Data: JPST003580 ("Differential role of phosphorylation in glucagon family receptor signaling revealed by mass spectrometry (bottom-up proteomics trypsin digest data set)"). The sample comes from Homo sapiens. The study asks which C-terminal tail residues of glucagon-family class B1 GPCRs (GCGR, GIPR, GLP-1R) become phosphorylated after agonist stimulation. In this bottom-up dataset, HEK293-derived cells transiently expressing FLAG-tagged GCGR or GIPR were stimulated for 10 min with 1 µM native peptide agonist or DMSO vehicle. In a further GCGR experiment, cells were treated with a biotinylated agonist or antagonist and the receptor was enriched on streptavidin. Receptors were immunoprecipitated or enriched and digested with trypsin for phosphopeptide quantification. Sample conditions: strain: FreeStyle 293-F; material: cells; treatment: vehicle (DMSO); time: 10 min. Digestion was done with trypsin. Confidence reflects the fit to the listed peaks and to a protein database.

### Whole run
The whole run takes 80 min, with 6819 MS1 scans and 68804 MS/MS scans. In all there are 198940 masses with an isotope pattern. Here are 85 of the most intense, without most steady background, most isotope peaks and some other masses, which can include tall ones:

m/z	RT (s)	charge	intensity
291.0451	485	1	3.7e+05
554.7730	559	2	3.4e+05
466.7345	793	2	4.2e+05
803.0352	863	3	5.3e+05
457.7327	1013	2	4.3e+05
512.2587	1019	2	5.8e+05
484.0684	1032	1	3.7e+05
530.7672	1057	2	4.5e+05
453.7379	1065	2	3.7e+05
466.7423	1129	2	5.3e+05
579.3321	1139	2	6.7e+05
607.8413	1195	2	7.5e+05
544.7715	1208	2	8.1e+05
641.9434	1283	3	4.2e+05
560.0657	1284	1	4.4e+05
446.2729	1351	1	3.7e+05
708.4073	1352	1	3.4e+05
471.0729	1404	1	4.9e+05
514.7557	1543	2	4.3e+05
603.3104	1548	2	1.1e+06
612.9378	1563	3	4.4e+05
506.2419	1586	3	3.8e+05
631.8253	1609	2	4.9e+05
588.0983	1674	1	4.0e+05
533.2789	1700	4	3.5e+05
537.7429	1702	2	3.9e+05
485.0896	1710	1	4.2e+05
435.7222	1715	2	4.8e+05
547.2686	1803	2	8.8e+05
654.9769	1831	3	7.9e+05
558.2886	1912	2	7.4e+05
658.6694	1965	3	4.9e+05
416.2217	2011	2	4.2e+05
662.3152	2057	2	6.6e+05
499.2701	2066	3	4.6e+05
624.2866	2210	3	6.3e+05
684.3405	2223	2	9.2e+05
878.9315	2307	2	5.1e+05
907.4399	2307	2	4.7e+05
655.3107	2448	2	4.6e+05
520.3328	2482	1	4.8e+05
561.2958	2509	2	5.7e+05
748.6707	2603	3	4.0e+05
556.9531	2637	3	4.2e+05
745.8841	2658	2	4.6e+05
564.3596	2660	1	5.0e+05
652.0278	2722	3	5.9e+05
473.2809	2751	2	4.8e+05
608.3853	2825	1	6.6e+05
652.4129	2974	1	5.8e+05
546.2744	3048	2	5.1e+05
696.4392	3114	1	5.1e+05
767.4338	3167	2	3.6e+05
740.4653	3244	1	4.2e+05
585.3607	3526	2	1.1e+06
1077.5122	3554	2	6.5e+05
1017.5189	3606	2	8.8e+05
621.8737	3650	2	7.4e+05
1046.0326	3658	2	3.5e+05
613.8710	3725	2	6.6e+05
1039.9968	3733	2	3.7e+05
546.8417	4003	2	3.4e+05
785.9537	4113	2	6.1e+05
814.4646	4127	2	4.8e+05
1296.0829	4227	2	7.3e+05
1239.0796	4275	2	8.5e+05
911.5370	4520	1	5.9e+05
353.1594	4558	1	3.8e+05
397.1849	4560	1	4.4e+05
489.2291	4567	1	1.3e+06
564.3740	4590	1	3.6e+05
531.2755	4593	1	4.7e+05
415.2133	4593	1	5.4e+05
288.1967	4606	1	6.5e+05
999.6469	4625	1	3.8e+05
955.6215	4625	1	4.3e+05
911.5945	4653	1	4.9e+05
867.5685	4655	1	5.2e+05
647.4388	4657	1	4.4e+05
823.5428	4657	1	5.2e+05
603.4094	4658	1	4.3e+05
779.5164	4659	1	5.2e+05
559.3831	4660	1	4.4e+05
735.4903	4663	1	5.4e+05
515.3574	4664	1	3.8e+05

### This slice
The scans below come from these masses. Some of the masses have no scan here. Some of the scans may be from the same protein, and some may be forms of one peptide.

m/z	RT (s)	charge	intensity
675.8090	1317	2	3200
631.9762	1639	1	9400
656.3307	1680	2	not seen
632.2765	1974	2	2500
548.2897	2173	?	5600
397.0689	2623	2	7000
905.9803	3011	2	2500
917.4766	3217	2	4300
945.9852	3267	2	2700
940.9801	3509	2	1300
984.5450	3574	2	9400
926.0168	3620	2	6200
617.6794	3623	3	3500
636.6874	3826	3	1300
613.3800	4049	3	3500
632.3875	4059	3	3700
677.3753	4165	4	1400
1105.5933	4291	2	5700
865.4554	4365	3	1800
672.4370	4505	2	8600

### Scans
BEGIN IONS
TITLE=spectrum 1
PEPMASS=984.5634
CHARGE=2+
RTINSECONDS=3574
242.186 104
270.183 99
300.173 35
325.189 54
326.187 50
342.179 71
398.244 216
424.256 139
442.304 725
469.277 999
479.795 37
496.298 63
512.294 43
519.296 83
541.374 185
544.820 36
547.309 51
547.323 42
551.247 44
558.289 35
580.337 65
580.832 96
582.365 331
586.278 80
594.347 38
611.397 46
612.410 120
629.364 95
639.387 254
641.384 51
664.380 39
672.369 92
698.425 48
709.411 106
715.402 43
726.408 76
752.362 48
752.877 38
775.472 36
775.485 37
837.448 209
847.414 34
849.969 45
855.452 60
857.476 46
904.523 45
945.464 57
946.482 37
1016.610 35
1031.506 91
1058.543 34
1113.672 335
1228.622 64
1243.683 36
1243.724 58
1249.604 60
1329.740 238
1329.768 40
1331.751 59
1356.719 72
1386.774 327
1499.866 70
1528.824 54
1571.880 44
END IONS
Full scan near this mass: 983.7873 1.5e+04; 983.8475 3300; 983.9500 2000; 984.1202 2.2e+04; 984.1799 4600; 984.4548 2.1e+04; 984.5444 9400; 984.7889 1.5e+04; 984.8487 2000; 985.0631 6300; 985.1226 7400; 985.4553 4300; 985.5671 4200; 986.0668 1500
Best hit: [Carbamidomethyl]-VLQALGSEPIQYAVPVVK
P(correct): 75%
Source protein: Unconventional myosin-Ic (MYO1C, O00159), if the peptide is right
Assigned peaks: a(2)+ at 242.186 | b(2)+ at 270.183 | b(3)+ at 398.244 | y(4)+ at 442.304 | b(4)+ at 469.277 | y(5)+ at 541.374 | b(5)+ at 582.365 | y(6)+ at 612.410 | b(6)+ at 639.387 | internal-PIQYAV at 672.369 | a(7)+ at 698.425 | b(7)+ at 726.408 | y(7)+ at 775.472 | b(8)-H2O+ at 837.448 | y(16)++ at 849.969 | b(8)+ at 855.452 | y(9)+ at 1016.610 | y(10)+ at 1113.672 | y(12)+ at 1329.740 | b(12)+ at 1356.719 | y(13)+ at 1386.774 | y(14)+ at 1499.866

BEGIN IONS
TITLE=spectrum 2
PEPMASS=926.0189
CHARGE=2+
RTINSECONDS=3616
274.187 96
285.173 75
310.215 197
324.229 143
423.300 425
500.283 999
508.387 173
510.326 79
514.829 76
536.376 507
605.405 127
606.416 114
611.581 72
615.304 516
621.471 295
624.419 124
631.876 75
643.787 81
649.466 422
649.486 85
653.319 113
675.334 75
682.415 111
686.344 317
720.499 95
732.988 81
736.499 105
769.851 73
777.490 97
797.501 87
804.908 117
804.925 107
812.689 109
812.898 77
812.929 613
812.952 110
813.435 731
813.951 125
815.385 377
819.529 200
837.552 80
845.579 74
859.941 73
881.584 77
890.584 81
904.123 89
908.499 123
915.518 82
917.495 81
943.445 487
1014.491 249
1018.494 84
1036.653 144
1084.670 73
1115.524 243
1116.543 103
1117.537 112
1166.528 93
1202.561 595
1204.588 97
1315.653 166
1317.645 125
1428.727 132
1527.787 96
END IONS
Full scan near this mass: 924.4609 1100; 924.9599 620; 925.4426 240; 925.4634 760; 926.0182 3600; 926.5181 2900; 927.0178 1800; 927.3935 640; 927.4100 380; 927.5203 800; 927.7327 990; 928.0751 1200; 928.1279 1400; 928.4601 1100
Best hit: LLPVLLSTAQEADPEVR
P(correct): 99%
Source protein: Importin-4 (IPO4, Q8TEX9)
Assigned peaks: y(2)+ at 274.187 | internal-LPV at 310.215 | b(3)+ at 324.229 | b(4)+ at 423.300 | y(4)+ at 500.283 | a(5)+ at 508.387 | internal-PVLLS at 510.326 | b(5)+ at 536.376 | y(5)+ at 615.304 | a(6)+ at 621.471 | b(6)+ at 649.466 | y(6)+ at 686.344 | b(7)+ at 736.499 | y(15)++ at 812.929 | y(15)++ isotope at 813.435 | y(7)+ at 815.385 | b(8)-H2O+ at 819.529 | b(8)+ at 837.552 | b(9)-H2O+ at 890.584 | prec-NH3++ at 917.495 | y(8)+ at 943.445 | y(9)+ at 1014.491 | b(10)+ at 1036.653 | y(10)+ at 1115.524 | y(11)+ at 1202.561 | y(12)+ at 1315.653 | y(13)+ at 1428.727 | y(14)+ at 1527.787

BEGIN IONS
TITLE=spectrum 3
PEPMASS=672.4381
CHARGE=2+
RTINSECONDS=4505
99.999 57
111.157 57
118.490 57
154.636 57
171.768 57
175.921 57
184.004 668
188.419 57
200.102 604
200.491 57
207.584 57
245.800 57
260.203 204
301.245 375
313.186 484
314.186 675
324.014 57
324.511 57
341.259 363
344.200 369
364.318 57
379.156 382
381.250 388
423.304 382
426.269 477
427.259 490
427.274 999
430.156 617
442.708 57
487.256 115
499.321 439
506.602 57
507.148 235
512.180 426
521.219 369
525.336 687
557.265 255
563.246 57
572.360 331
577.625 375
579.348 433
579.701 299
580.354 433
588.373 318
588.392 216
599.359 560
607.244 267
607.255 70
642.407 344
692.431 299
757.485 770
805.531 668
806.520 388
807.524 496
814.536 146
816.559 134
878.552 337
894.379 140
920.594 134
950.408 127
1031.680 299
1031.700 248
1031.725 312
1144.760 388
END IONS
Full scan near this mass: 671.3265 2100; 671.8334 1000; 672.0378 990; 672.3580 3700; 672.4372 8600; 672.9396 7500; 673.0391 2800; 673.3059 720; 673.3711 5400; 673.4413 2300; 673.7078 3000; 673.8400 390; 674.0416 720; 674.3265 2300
Best hit: [Carbamidomethyl]-AALLLLLTFLAK
P(correct): 65%
Source protein: Importin-4 (IPO4, Q8TEX9), if the peptide is right
Assigned peaks: b(2)+ at 200.102 | b(3)+ at 313.186 | b(4)+ at 426.269 | y(5)+ at 579.348 | y(6)+ at 692.431 | y(9)+ at 1031.680 | y(10)+ at 1144.760

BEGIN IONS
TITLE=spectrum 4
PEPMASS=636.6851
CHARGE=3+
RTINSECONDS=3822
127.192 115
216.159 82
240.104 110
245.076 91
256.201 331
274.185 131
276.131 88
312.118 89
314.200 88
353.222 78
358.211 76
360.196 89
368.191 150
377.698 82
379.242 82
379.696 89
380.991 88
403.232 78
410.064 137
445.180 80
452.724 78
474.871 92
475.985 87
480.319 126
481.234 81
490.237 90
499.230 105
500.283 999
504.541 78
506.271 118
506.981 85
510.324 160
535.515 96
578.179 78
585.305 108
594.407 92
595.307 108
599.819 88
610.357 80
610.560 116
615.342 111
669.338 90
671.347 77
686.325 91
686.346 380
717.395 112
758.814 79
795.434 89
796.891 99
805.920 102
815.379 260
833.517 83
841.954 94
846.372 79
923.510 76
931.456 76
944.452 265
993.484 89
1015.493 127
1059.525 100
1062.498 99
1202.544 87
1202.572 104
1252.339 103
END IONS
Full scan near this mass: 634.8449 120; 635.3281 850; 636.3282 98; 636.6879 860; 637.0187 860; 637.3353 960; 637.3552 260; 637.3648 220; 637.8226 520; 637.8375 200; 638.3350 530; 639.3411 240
Best hit: [Carbamidomethyl]-LLPVLLSTAQEADPEVR
P(correct): 40%
Source protein: Importin-4 (IPO4, Q8TEX9), if the peptide is right
Assigned peaks: a(2)+ at 256.201 | y(2)+ at 274.185 | y(3)+ at 403.232 | b(4)+ at 480.319 | y(9)-NH3++ at 499.230 | y(4)+ at 500.283 | y(6)+ at 686.346 | y(7)+ at 815.379 | y(11)+ at 1202.572

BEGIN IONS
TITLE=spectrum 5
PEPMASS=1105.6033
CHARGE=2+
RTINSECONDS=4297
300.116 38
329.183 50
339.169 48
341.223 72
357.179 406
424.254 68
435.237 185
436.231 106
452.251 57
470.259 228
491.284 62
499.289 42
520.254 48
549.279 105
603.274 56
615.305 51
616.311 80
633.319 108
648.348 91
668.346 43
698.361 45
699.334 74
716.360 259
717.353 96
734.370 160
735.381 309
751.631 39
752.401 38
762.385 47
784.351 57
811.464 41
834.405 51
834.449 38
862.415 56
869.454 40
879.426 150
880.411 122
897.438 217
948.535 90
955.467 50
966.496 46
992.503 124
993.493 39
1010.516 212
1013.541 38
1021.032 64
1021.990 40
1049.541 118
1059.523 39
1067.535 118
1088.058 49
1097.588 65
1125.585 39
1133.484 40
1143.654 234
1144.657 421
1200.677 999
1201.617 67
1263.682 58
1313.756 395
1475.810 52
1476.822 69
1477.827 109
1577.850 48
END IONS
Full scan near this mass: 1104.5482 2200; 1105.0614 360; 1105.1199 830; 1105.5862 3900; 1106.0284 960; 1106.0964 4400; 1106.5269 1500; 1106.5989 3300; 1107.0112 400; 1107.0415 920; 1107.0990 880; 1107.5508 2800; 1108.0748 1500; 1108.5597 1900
Best hit: ENLIYTYIGPVLVSVNPYR
P(correct): 99%
Source protein: Unconventional myosin-Ic (MYO1C, O00159)
Assigned peaks: a(3)+ at 329.183 | b(3)-H2O+ at 339.169 | b(3)+ at 357.179 | y(3)+ at 435.237 | b(4)-H2O+ at 452.251 | b(4)+ at 470.259 | internal-LIYT at 491.284 | y(4)+ at 549.279 | b(5)-H2O+ at 615.305 | b(5)+ at 633.319 | y(5)+ at 648.348 | b(6)-H2O+ at 716.360 | b(6)-NH3+ at 717.353 | b(6)+ at 734.370 | y(6)+ at 735.381 | y(7)+ at 834.449 | b(7)-H2O+ at 879.426 | b(7)-NH3+ at 880.411 | b(7)+ at 897.438 | b(8)-H2O+ at 992.503 | b(8)-NH3+ at 993.493 | b(8)+ at 1010.516 | b(9)-H2O+ at 1049.541 | b(9)+ at 1067.535 | y(10)+ at 1143.654 | y(11)+ at 1200.677 | b(11)+ at 1263.682 | y(12)+ at 1313.756 | b(13)+ at 1475.810 | y(13)+ at 1476.822 | y(13)+ isotope at 1477.827 | y(14)+ at 1577.850

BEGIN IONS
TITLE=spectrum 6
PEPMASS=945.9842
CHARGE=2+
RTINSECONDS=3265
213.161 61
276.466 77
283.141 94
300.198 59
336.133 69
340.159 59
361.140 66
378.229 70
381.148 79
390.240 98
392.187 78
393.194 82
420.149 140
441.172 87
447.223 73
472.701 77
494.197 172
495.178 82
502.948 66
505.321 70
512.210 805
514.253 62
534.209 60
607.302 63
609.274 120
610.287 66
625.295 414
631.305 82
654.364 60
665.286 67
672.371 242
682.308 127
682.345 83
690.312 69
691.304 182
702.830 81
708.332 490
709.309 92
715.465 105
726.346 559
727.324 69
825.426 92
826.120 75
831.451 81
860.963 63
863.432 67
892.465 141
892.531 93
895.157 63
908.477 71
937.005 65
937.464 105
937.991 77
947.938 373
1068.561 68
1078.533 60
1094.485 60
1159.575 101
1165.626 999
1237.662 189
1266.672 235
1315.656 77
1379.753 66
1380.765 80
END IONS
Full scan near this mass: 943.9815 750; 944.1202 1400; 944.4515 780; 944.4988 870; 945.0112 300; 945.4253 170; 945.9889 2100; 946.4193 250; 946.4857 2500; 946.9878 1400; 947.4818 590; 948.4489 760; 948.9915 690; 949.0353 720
Best hit: [Carbamidomethyl]-DGPNALTPPPTTPEWIK
P(correct): 35%
Source protein: Sodium/potassium-transporting ATPase subunit alpha-1 (ATP1A1, P05023), if the peptide is right
Assigned peaks: internal-PNA at 283.141 | internal-GPNA at 340.159 | b(4)+ at 441.172 | b(5)-H2O+ at 494.197 | b(5)-NH3+ at 495.178 | b(5)+ at 512.210 | b(6)+ at 625.295 | y(5)-H2O+ at 654.364 | y(5)+ at 672.371 | b(7)-H2O+ at 708.332 | b(7)-NH3+ at 709.309 | b(7)+ at 726.346 | y(15)++ at 831.451 | prec-NH3++ at 937.464 | y(9)+ at 1068.561 | y(10)+ at 1165.626 | y(11)+ at 1266.672 | y(12)+ at 1379.753 | y(12)+ isotope at 1380.765

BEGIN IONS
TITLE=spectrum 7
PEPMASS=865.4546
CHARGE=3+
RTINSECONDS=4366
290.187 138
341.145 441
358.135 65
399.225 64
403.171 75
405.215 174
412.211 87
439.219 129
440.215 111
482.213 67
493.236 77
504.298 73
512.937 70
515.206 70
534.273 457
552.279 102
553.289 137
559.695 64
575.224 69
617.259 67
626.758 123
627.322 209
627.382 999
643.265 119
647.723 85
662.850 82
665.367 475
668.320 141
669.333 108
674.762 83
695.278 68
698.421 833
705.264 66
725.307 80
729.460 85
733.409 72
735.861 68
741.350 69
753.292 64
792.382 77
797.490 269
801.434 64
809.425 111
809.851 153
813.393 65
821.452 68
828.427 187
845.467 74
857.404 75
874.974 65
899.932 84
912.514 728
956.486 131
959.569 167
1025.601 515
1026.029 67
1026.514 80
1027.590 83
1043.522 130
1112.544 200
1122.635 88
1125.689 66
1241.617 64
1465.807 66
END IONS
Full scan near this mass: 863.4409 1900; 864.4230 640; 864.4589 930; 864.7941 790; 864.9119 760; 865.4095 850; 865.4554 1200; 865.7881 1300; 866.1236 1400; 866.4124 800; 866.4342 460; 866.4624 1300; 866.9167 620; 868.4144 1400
Best hit: [Carbamidomethyl]-LFSFLYQSSPDQVIDVAPELLR
P(correct): 75%
Source protein: Importin-4 (IPO4, Q8TEX9), if the peptide is right
Assigned peaks: a(2)+ at 290.187 | internal-PDQ at 341.145 | internal-IDVA at 399.225 | b(3)+ at 405.215 | internal-PDQV at 440.215 | y(9)-H2O++ at 504.298 | b(4)-H2O+ at 534.273 | b(4)+ at 552.279 | y(5)+ at 627.382 | b(5)+ at 665.367 | y(6)+ at 698.421 | y(7)+ at 797.490 | b(6)+ at 828.427 | y(16)-H2O++ at 874.974 | y(8)+ at 912.514 | b(7)+ at 956.486 | y(9)+ at 1025.601 | b(8)+ at 1043.522 | b(9)-H2O+ at 1112.544

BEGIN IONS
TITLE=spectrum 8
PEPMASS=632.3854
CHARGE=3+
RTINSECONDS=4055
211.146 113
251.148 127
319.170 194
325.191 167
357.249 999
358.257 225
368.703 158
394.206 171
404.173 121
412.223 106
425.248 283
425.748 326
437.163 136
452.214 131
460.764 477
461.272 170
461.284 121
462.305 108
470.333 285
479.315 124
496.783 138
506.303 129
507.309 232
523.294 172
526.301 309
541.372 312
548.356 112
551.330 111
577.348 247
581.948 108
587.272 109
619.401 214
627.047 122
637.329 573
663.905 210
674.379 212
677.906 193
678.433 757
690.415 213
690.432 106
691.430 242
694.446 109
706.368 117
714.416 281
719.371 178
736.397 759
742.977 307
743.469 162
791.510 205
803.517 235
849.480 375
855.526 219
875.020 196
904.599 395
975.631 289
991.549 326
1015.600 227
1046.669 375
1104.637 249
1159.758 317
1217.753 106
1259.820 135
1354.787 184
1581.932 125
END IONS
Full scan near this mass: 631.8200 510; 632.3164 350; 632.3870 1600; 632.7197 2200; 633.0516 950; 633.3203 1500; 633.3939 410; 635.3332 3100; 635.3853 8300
Best hit: [Carbamidomethyl]-KPEPQVLAALLHALPLK
P(correct): 85%
Source protein: Importin-4 (IPO4, Q8TEX9)
Assigned peaks: internal-LP at 211.146 | internal-LH at 251.148 | b(5)++ at 319.170 | y(3)+ at 357.249 | b(6)++ at 368.703 | b(3)-H2O+ at 394.206 | b(3)+ at 412.223 | b(7)++ at 425.248 | internal-PEPQ at 452.214 | b(8)++ at 460.764 | y(4)+ at 470.333 | y(5)+ at 541.372 | b(5)+ at 637.329 | b(12)++ at 677.906 | y(6)+ at 678.433 | b(6)-NH3+ at 719.371 | b(6)+ at 736.397 | y(7)+ at 791.510 | b(7)+ at 849.480 | y(16)++ at 855.526 | b(16)++ at 875.020 | y(8)+ at 904.599 | y(9)+ at 975.631 | b(9)+ at 991.549 | y(10)+ at 1046.669 | b(10)+ at 1104.637 | y(11)+ at 1159.758 | b(12)+ at 1354.787

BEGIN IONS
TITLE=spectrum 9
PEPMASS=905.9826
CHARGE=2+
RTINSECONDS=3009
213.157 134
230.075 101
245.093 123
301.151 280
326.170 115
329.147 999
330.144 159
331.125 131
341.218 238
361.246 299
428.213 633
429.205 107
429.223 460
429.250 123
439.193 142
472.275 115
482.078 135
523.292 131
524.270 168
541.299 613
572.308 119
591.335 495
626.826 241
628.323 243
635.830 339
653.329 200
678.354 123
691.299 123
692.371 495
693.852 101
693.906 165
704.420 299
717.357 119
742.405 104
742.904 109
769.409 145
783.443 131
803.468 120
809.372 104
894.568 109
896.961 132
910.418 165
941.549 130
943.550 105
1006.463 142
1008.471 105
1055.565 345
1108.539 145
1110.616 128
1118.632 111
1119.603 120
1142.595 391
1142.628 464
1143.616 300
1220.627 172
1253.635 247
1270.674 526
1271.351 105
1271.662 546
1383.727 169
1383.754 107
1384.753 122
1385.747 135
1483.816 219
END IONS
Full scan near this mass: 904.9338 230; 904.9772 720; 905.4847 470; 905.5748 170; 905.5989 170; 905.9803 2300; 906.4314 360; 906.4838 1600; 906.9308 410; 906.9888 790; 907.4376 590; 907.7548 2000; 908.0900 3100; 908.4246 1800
Best hit: [Carbamidomethyl]-GDVVLQSDHVIETLTK
P(correct): 70%
Source protein: Unconventional myosin-Ic (MYO1C, O00159), if the peptide is right
Assigned peaks: b(2)+ at 230.075 | a(3)+ at 301.151 | b(3)+ at 329.147 | internal-QSD at 331.125 | internal-VLQ at 341.218 | y(3)+ at 361.246 | b(4)+ at 428.213 | internal-SDHV at 439.193 | b(5)-H2O+ at 523.292 | b(5)+ at 541.299 | y(5)+ at 591.335 | y(11)-H2O++ at 626.826 | y(11)++ at 635.830 | y(12)++ at 692.371 | y(6)+ at 704.420 | b(13)-NH3++ at 717.357 | prec-H2O++ at 896.961 | b(9)+ at 1008.471 | y(9)+ at 1055.565 | y(10)+ at 1142.595 | b(11)+ at 1220.627 | y(11)-NH3+ at 1253.635 | y(11)+ at 1270.674 | y(12)+ at 1383.754 | y(12)+ isotope at 1384.753 | y(12)+ 2nd isotope at 1385.747

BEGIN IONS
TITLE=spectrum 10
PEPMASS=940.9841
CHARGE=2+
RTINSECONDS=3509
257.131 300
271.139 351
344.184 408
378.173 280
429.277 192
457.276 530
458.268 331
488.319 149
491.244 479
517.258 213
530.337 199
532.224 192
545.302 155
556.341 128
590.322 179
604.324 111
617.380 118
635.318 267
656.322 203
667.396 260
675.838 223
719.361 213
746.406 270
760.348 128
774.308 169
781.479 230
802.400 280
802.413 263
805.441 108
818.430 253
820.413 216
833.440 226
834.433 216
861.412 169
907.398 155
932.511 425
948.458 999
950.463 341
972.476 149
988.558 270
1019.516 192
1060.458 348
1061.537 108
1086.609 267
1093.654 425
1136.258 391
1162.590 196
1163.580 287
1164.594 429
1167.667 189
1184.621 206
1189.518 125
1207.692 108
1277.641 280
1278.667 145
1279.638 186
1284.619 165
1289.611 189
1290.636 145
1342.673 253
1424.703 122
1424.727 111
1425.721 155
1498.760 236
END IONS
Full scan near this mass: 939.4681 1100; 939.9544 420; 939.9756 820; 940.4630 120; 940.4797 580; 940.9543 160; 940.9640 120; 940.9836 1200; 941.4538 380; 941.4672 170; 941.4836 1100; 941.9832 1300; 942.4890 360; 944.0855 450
Best hit: TELLFDTIDSSEVNVAK
P(correct): 99%
Source protein: FAST kinase domain-containing protein 1, mitochondrial (FASTKD1, Q53R41)
Assigned peaks: b(3)+ at 344.184 | y(5)+ at 530.337 | b(5)+ at 604.324 | b(6)+ at 719.361 | y(7)+ at 746.406 | b(7)-H2O+ at 802.400 | b(7)+ at 820.413 | y(8)+ at 833.440 | y(9)+ at 948.458 | y(10)+ at 1061.537 | y(11)+ at 1162.590 | y(12)+ at 1277.641 | y(13)+ at 1424.703

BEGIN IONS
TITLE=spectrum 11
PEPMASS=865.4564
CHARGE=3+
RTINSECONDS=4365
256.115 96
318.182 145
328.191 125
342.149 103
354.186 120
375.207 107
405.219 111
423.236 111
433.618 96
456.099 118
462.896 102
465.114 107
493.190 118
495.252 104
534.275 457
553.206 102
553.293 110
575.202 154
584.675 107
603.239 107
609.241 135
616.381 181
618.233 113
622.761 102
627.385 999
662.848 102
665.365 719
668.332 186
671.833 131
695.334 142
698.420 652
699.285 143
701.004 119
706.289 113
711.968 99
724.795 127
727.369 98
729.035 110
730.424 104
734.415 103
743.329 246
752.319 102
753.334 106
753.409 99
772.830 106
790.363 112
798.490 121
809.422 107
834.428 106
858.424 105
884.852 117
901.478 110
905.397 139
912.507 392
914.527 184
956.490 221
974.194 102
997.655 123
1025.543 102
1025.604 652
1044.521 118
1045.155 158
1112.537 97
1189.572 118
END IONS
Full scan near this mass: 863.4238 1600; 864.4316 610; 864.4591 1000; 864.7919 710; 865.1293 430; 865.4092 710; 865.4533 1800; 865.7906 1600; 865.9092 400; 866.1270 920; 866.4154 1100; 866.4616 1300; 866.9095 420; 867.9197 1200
Best hit: [Carbamidomethyl]-LFSFLYQSSPDQVIDVAPELLR
P(correct): 40%
Source protein: Importin-4 (IPO4, Q8TEX9), if the peptide is right
Assigned peaks: b(2)+ at 318.182 | b(3)+ at 405.219 | b(4)-H2O+ at 534.275 | y(5)+ at 627.385 | b(5)+ at 665.365 | y(6)+ at 698.420 | y(8)+ at 912.507 | b(7)+ at 956.490 | y(9)+ at 1025.604 | b(9)-H2O+ at 1112.537

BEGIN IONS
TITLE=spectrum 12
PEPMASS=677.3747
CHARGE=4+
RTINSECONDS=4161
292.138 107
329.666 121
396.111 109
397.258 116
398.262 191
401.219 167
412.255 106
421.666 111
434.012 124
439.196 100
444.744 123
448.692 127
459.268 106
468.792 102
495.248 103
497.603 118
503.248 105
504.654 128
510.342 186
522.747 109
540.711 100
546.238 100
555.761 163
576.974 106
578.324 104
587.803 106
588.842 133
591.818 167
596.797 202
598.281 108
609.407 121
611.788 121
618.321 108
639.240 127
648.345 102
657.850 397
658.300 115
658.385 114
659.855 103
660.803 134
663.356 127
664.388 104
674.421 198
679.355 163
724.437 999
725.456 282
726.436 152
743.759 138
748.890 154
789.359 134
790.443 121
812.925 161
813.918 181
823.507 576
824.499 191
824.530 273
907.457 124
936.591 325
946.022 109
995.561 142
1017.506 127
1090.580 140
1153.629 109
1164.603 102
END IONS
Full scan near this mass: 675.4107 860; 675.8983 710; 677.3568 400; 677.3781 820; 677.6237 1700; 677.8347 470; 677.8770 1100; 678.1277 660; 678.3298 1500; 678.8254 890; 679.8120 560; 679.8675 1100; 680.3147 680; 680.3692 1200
Best hit: QAVYQQVYRPVYFQLVDVLLHK
P(correct): 90%
Source protein: Importin-13 (IPO13, O94829)
Assigned peaks: y(3)+ at 397.258 | y(7)++ at 412.255 | internal-YFQ at 439.196 | y(8)++ at 468.792 | y(4)+ at 510.342 | y(5)+ at 609.407 | b(11)-H2O++ at 657.850 | y(6)+ at 724.437 | b(13)-H2O++ at 812.925 | y(7)+ at 823.507 | y(8)+ at 936.591 | b(18)-NH3++ at 1090.580

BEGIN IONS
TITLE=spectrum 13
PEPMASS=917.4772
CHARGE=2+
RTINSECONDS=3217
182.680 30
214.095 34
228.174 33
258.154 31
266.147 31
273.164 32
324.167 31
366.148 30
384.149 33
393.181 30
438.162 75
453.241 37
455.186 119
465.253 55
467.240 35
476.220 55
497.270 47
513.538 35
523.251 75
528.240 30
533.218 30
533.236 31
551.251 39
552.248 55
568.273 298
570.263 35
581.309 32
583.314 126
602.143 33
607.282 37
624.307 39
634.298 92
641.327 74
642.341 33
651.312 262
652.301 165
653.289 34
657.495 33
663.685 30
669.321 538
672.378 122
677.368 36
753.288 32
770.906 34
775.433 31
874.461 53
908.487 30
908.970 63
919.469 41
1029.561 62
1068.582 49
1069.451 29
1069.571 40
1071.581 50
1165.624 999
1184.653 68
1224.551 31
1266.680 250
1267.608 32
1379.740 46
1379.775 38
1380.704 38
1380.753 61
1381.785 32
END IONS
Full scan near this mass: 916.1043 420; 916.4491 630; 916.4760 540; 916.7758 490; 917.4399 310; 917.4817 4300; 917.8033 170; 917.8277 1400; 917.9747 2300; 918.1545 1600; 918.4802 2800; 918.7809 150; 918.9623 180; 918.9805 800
Best hit: DGPNALTPPPTTPEWIK
P(correct): 90%
Source protein: Sodium/potassium-transporting ATPase subunit alpha-1 (ATP1A1, P05023)
Assigned peaks: b(4)-H2O+ at 366.148 | b(4)+ at 384.149 | b(5)-NH3+ at 438.162 | b(5)+ at 455.186 | internal-PNALT at 497.270 | b(6)-NH3+ at 551.251 | b(6)+ at 568.273 | y(10)++ at 583.314 | a(7)+ at 641.327 | b(7)-H2O+ at 651.312 | b(7)-NH3+ at 652.301 | b(7)+ at 669.321 | y(5)+ at 672.378 | y(7)+ at 874.461 | prec-NH3++ at 908.970 | y(9)+ at 1068.582 | y(10)+ at 1165.624 | y(11)+ at 1266.680 | y(12)+ at 1379.740 | y(12)+ isotope at 1380.753

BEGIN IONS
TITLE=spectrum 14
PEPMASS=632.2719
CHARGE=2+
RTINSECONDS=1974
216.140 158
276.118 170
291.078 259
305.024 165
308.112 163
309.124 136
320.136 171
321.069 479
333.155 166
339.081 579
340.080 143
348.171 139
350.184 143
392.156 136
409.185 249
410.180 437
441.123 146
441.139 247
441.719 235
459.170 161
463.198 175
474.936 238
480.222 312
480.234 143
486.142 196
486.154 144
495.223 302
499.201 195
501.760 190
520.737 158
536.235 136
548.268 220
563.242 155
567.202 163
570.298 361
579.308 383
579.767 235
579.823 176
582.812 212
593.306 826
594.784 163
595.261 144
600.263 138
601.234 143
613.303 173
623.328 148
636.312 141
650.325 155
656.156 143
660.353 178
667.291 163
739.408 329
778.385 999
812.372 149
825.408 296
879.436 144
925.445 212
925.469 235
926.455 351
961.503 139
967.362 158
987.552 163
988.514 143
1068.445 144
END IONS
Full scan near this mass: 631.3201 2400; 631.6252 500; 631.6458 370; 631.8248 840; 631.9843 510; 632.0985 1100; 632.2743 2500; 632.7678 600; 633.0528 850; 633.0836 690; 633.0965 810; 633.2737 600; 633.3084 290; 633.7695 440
Best hit: AAHEALGQFC[Carbamidomethyl]C[Carbamidomethyl]
P(correct): 90%
Source protein: Importin-4 (IPO4, Q8TEX9)
Assigned peaks: y(2)-H2O+ at 321.069 | internal-GQF at 333.155 | y(2)+ at 339.081 | b(4)+ at 409.185 | b(5)+ at 480.222 | y(3)+ at 486.142 | b(6)+ at 593.306 | b(7)+ at 650.325 | b(8)+ at 778.385 | b(9)+ at 925.445 | y(8)-NH3+ at 967.362 | b(10)-NH3+ at 1068.445

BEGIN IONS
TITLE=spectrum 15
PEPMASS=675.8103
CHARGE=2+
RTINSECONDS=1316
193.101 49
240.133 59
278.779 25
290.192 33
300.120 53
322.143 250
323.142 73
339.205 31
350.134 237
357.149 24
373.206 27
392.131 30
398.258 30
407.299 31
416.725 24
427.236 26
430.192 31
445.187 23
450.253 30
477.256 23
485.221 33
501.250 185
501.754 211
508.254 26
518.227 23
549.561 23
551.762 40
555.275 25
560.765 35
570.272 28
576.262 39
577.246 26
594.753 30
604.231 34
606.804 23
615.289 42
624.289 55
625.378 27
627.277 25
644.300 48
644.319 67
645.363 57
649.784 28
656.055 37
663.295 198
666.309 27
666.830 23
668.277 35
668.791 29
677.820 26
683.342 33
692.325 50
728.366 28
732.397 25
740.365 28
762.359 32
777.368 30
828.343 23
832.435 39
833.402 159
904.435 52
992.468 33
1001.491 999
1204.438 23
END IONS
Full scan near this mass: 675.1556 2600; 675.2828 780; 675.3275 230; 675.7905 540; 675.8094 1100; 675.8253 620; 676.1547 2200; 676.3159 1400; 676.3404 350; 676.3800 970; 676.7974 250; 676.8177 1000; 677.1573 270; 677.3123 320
Best hit: [Carbamidomethyl]-YEPAAVSEQGDK
P(correct): 70%
Source protein: Sodium/potassium-transporting ATPase subunit alpha-1 (ATP1A1, P05023), if the peptide is right
Assigned peaks: internal-PAA at 240.133 | a(2)+ at 322.143 | y(6)-H2O++ at 323.142 | internal-PAAV at 339.205 | b(2)+ at 350.134 | y(4)-NH3+ at 430.192 | y(10)++ at 501.250 | y(10)++ isotope at 501.754 | b(4)+ at 518.227 | internal-PAAVSE at 555.275 | y(5)+ at 576.262 | y(6)+ at 663.295 | y(7)+ at 762.359 | y(8)+ at 833.402 | y(9)+ at 904.435 | y(10)+ at 1001.491

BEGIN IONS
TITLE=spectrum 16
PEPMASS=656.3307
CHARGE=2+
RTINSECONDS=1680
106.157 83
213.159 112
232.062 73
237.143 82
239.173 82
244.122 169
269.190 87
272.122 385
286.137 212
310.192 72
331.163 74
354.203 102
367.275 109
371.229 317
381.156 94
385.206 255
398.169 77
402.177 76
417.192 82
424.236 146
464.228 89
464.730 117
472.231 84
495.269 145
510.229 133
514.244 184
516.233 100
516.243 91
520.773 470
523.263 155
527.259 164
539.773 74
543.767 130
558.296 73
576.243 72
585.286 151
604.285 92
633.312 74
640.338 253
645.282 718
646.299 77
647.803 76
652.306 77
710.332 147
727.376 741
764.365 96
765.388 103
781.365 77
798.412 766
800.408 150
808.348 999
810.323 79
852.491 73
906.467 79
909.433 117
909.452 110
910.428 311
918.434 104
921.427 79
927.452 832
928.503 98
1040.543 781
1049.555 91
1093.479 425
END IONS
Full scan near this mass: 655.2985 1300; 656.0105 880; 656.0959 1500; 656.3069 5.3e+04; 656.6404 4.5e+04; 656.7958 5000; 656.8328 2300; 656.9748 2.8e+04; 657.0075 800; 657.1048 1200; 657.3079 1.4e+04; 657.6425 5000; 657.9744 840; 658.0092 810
Best hit: DGVIEASINHEK
P(correct): 99%
Source protein: 26S proteasome non-ATPase regulatory subunit 3 (PSMD3, O43242)
Assigned peaks: internal-VI at 213.159 | b(3)+ at 272.122 | b(4)+ at 385.206 | y(8)++ at 464.228 | y(4)-NH3+ at 510.229 | b(5)+ at 514.244 | y(9)++ at 520.773 | y(4)+ at 527.259 | b(6)+ at 585.286 | y(5)+ at 640.338 | y(6)+ at 727.376 | y(7)+ at 798.412 | y(8)-H2O+ at 909.433 | y(8)-NH3+ at 910.428 | y(8)+ at 927.452 | y(9)+ at 1040.543

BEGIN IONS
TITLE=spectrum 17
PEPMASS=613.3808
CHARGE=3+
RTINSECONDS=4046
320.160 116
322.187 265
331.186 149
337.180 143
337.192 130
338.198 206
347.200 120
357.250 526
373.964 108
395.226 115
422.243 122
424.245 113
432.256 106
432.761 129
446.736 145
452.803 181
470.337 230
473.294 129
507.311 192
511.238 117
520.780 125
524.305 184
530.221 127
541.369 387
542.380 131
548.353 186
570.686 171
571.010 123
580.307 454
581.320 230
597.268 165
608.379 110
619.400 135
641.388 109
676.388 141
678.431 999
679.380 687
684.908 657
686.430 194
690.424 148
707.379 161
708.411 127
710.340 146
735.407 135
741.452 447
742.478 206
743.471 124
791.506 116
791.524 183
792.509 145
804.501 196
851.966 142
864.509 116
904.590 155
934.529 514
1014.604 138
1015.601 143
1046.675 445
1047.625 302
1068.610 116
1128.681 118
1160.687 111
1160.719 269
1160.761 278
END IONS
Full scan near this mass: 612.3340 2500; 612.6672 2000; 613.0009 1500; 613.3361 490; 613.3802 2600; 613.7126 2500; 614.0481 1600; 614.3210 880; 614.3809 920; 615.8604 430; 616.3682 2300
Compared with scan 8, the neutral mass is about 57.01 Da lighter. Shared peaks include scan 8's y(3)+, y(4)+, y(5)+, y(6)+, y(7)+, y(8)+ and y(10)+. Moved by the same mass, divided by the ion's charge: scan 8's b(5)+ to 580.307, b(6)+ to 679.380, b(8)++ to 432.256, b(9)+ to 934.529, b(10)+ to 1047.625.
Best hit: KPEPQVLAALLHALPLK
P(correct): 99%
Source protein: Importin-4 (IPO4, Q8TEX9)
Assigned peaks: internal-LHA at 322.187 | b(6)-H2O++ at 331.186 | b(3)-H2O+ at 337.192 | y(3)+ at 357.250 | b(8)++ at 432.256 | y(8)++ at 452.803 | y(4)+ at 470.337 | b(10)++ at 524.305 | y(5)+ at 541.369 | y(16)+++ at 570.686 | b(5)+ at 580.307 | b(13)-NH3++ at 676.388 | y(6)+ at 678.431 | b(6)+ at 679.380 | b(13)++ at 684.908 | b(14)++ at 741.452 | y(14)++ at 742.478 | y(7)+ at 791.506 | y(8)+ at 904.590 | b(9)+ at 934.529 | y(10)+ at 1046.675 | b(10)+ at 1047.625 | b(11)+ at 1160.719

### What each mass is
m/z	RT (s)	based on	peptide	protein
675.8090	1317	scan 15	[Carbamidomethyl]-YEPAAVSEQGDK (uncertain)	ATP1A1, if the peptide is right
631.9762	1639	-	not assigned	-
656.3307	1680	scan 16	DGVIEASINHEK	PSMD3
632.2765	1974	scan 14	AAHEALGQFC[Carbamidomethyl]C[Carbamidomethyl]	IPO4
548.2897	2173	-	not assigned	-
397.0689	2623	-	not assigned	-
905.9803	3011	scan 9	[Carbamidomethyl]-GDVVLQSDHVIETLTK (uncertain)	MYO1C, if the peptide is right
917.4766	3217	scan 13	DGPNALTPPPTTPEWIK	ATP1A1
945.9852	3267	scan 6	[Carbamidomethyl]-DGPNALTPPPTTPEWIK (only a guess)	ATP1A1, if the peptide is right
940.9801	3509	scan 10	TELLFDTIDSSEVNVAK	FASTKD1
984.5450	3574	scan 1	[Carbamidomethyl]-VLQALGSEPIQYAVPVVK (uncertain)	MYO1C, if the peptide is right
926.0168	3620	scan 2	LLPVLLSTAQEADPEVR	IPO4
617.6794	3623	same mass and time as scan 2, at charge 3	LLPVLLSTAQEADPEVR	IPO4
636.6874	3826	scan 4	[Carbamidomethyl]-LLPVLLSTAQEADPEVR (only a guess)	IPO4, if the peptide is right
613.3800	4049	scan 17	KPEPQVLAALLHALPLK	IPO4
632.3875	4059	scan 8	[Carbamidomethyl]-KPEPQVLAALLHALPLK	IPO4
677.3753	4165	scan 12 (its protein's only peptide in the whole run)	QAVYQQVYRPVYFQLVDVLLHK	IPO13 (rests on one peptide)
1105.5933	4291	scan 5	ENLIYTYIGPVLVSVNPYR	MYO1C
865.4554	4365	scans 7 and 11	[Carbamidomethyl]-LFSFLYQSSPDQVIDVAPELLR (uncertain)	IPO4, if the peptide is right
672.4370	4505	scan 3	[Carbamidomethyl]-AALLLLLTFLAK (uncertain)	IPO4, if the peptide is right

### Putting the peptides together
- Scans 2, 8, 14 and 17: 3 peptides of Importin-4 (IPO4, Q8TEX9). These scans cover residues 716-726, 900-916 and 976-992 of its 1081 residues. Scans 3, 4, 7 and 11 may belong here too.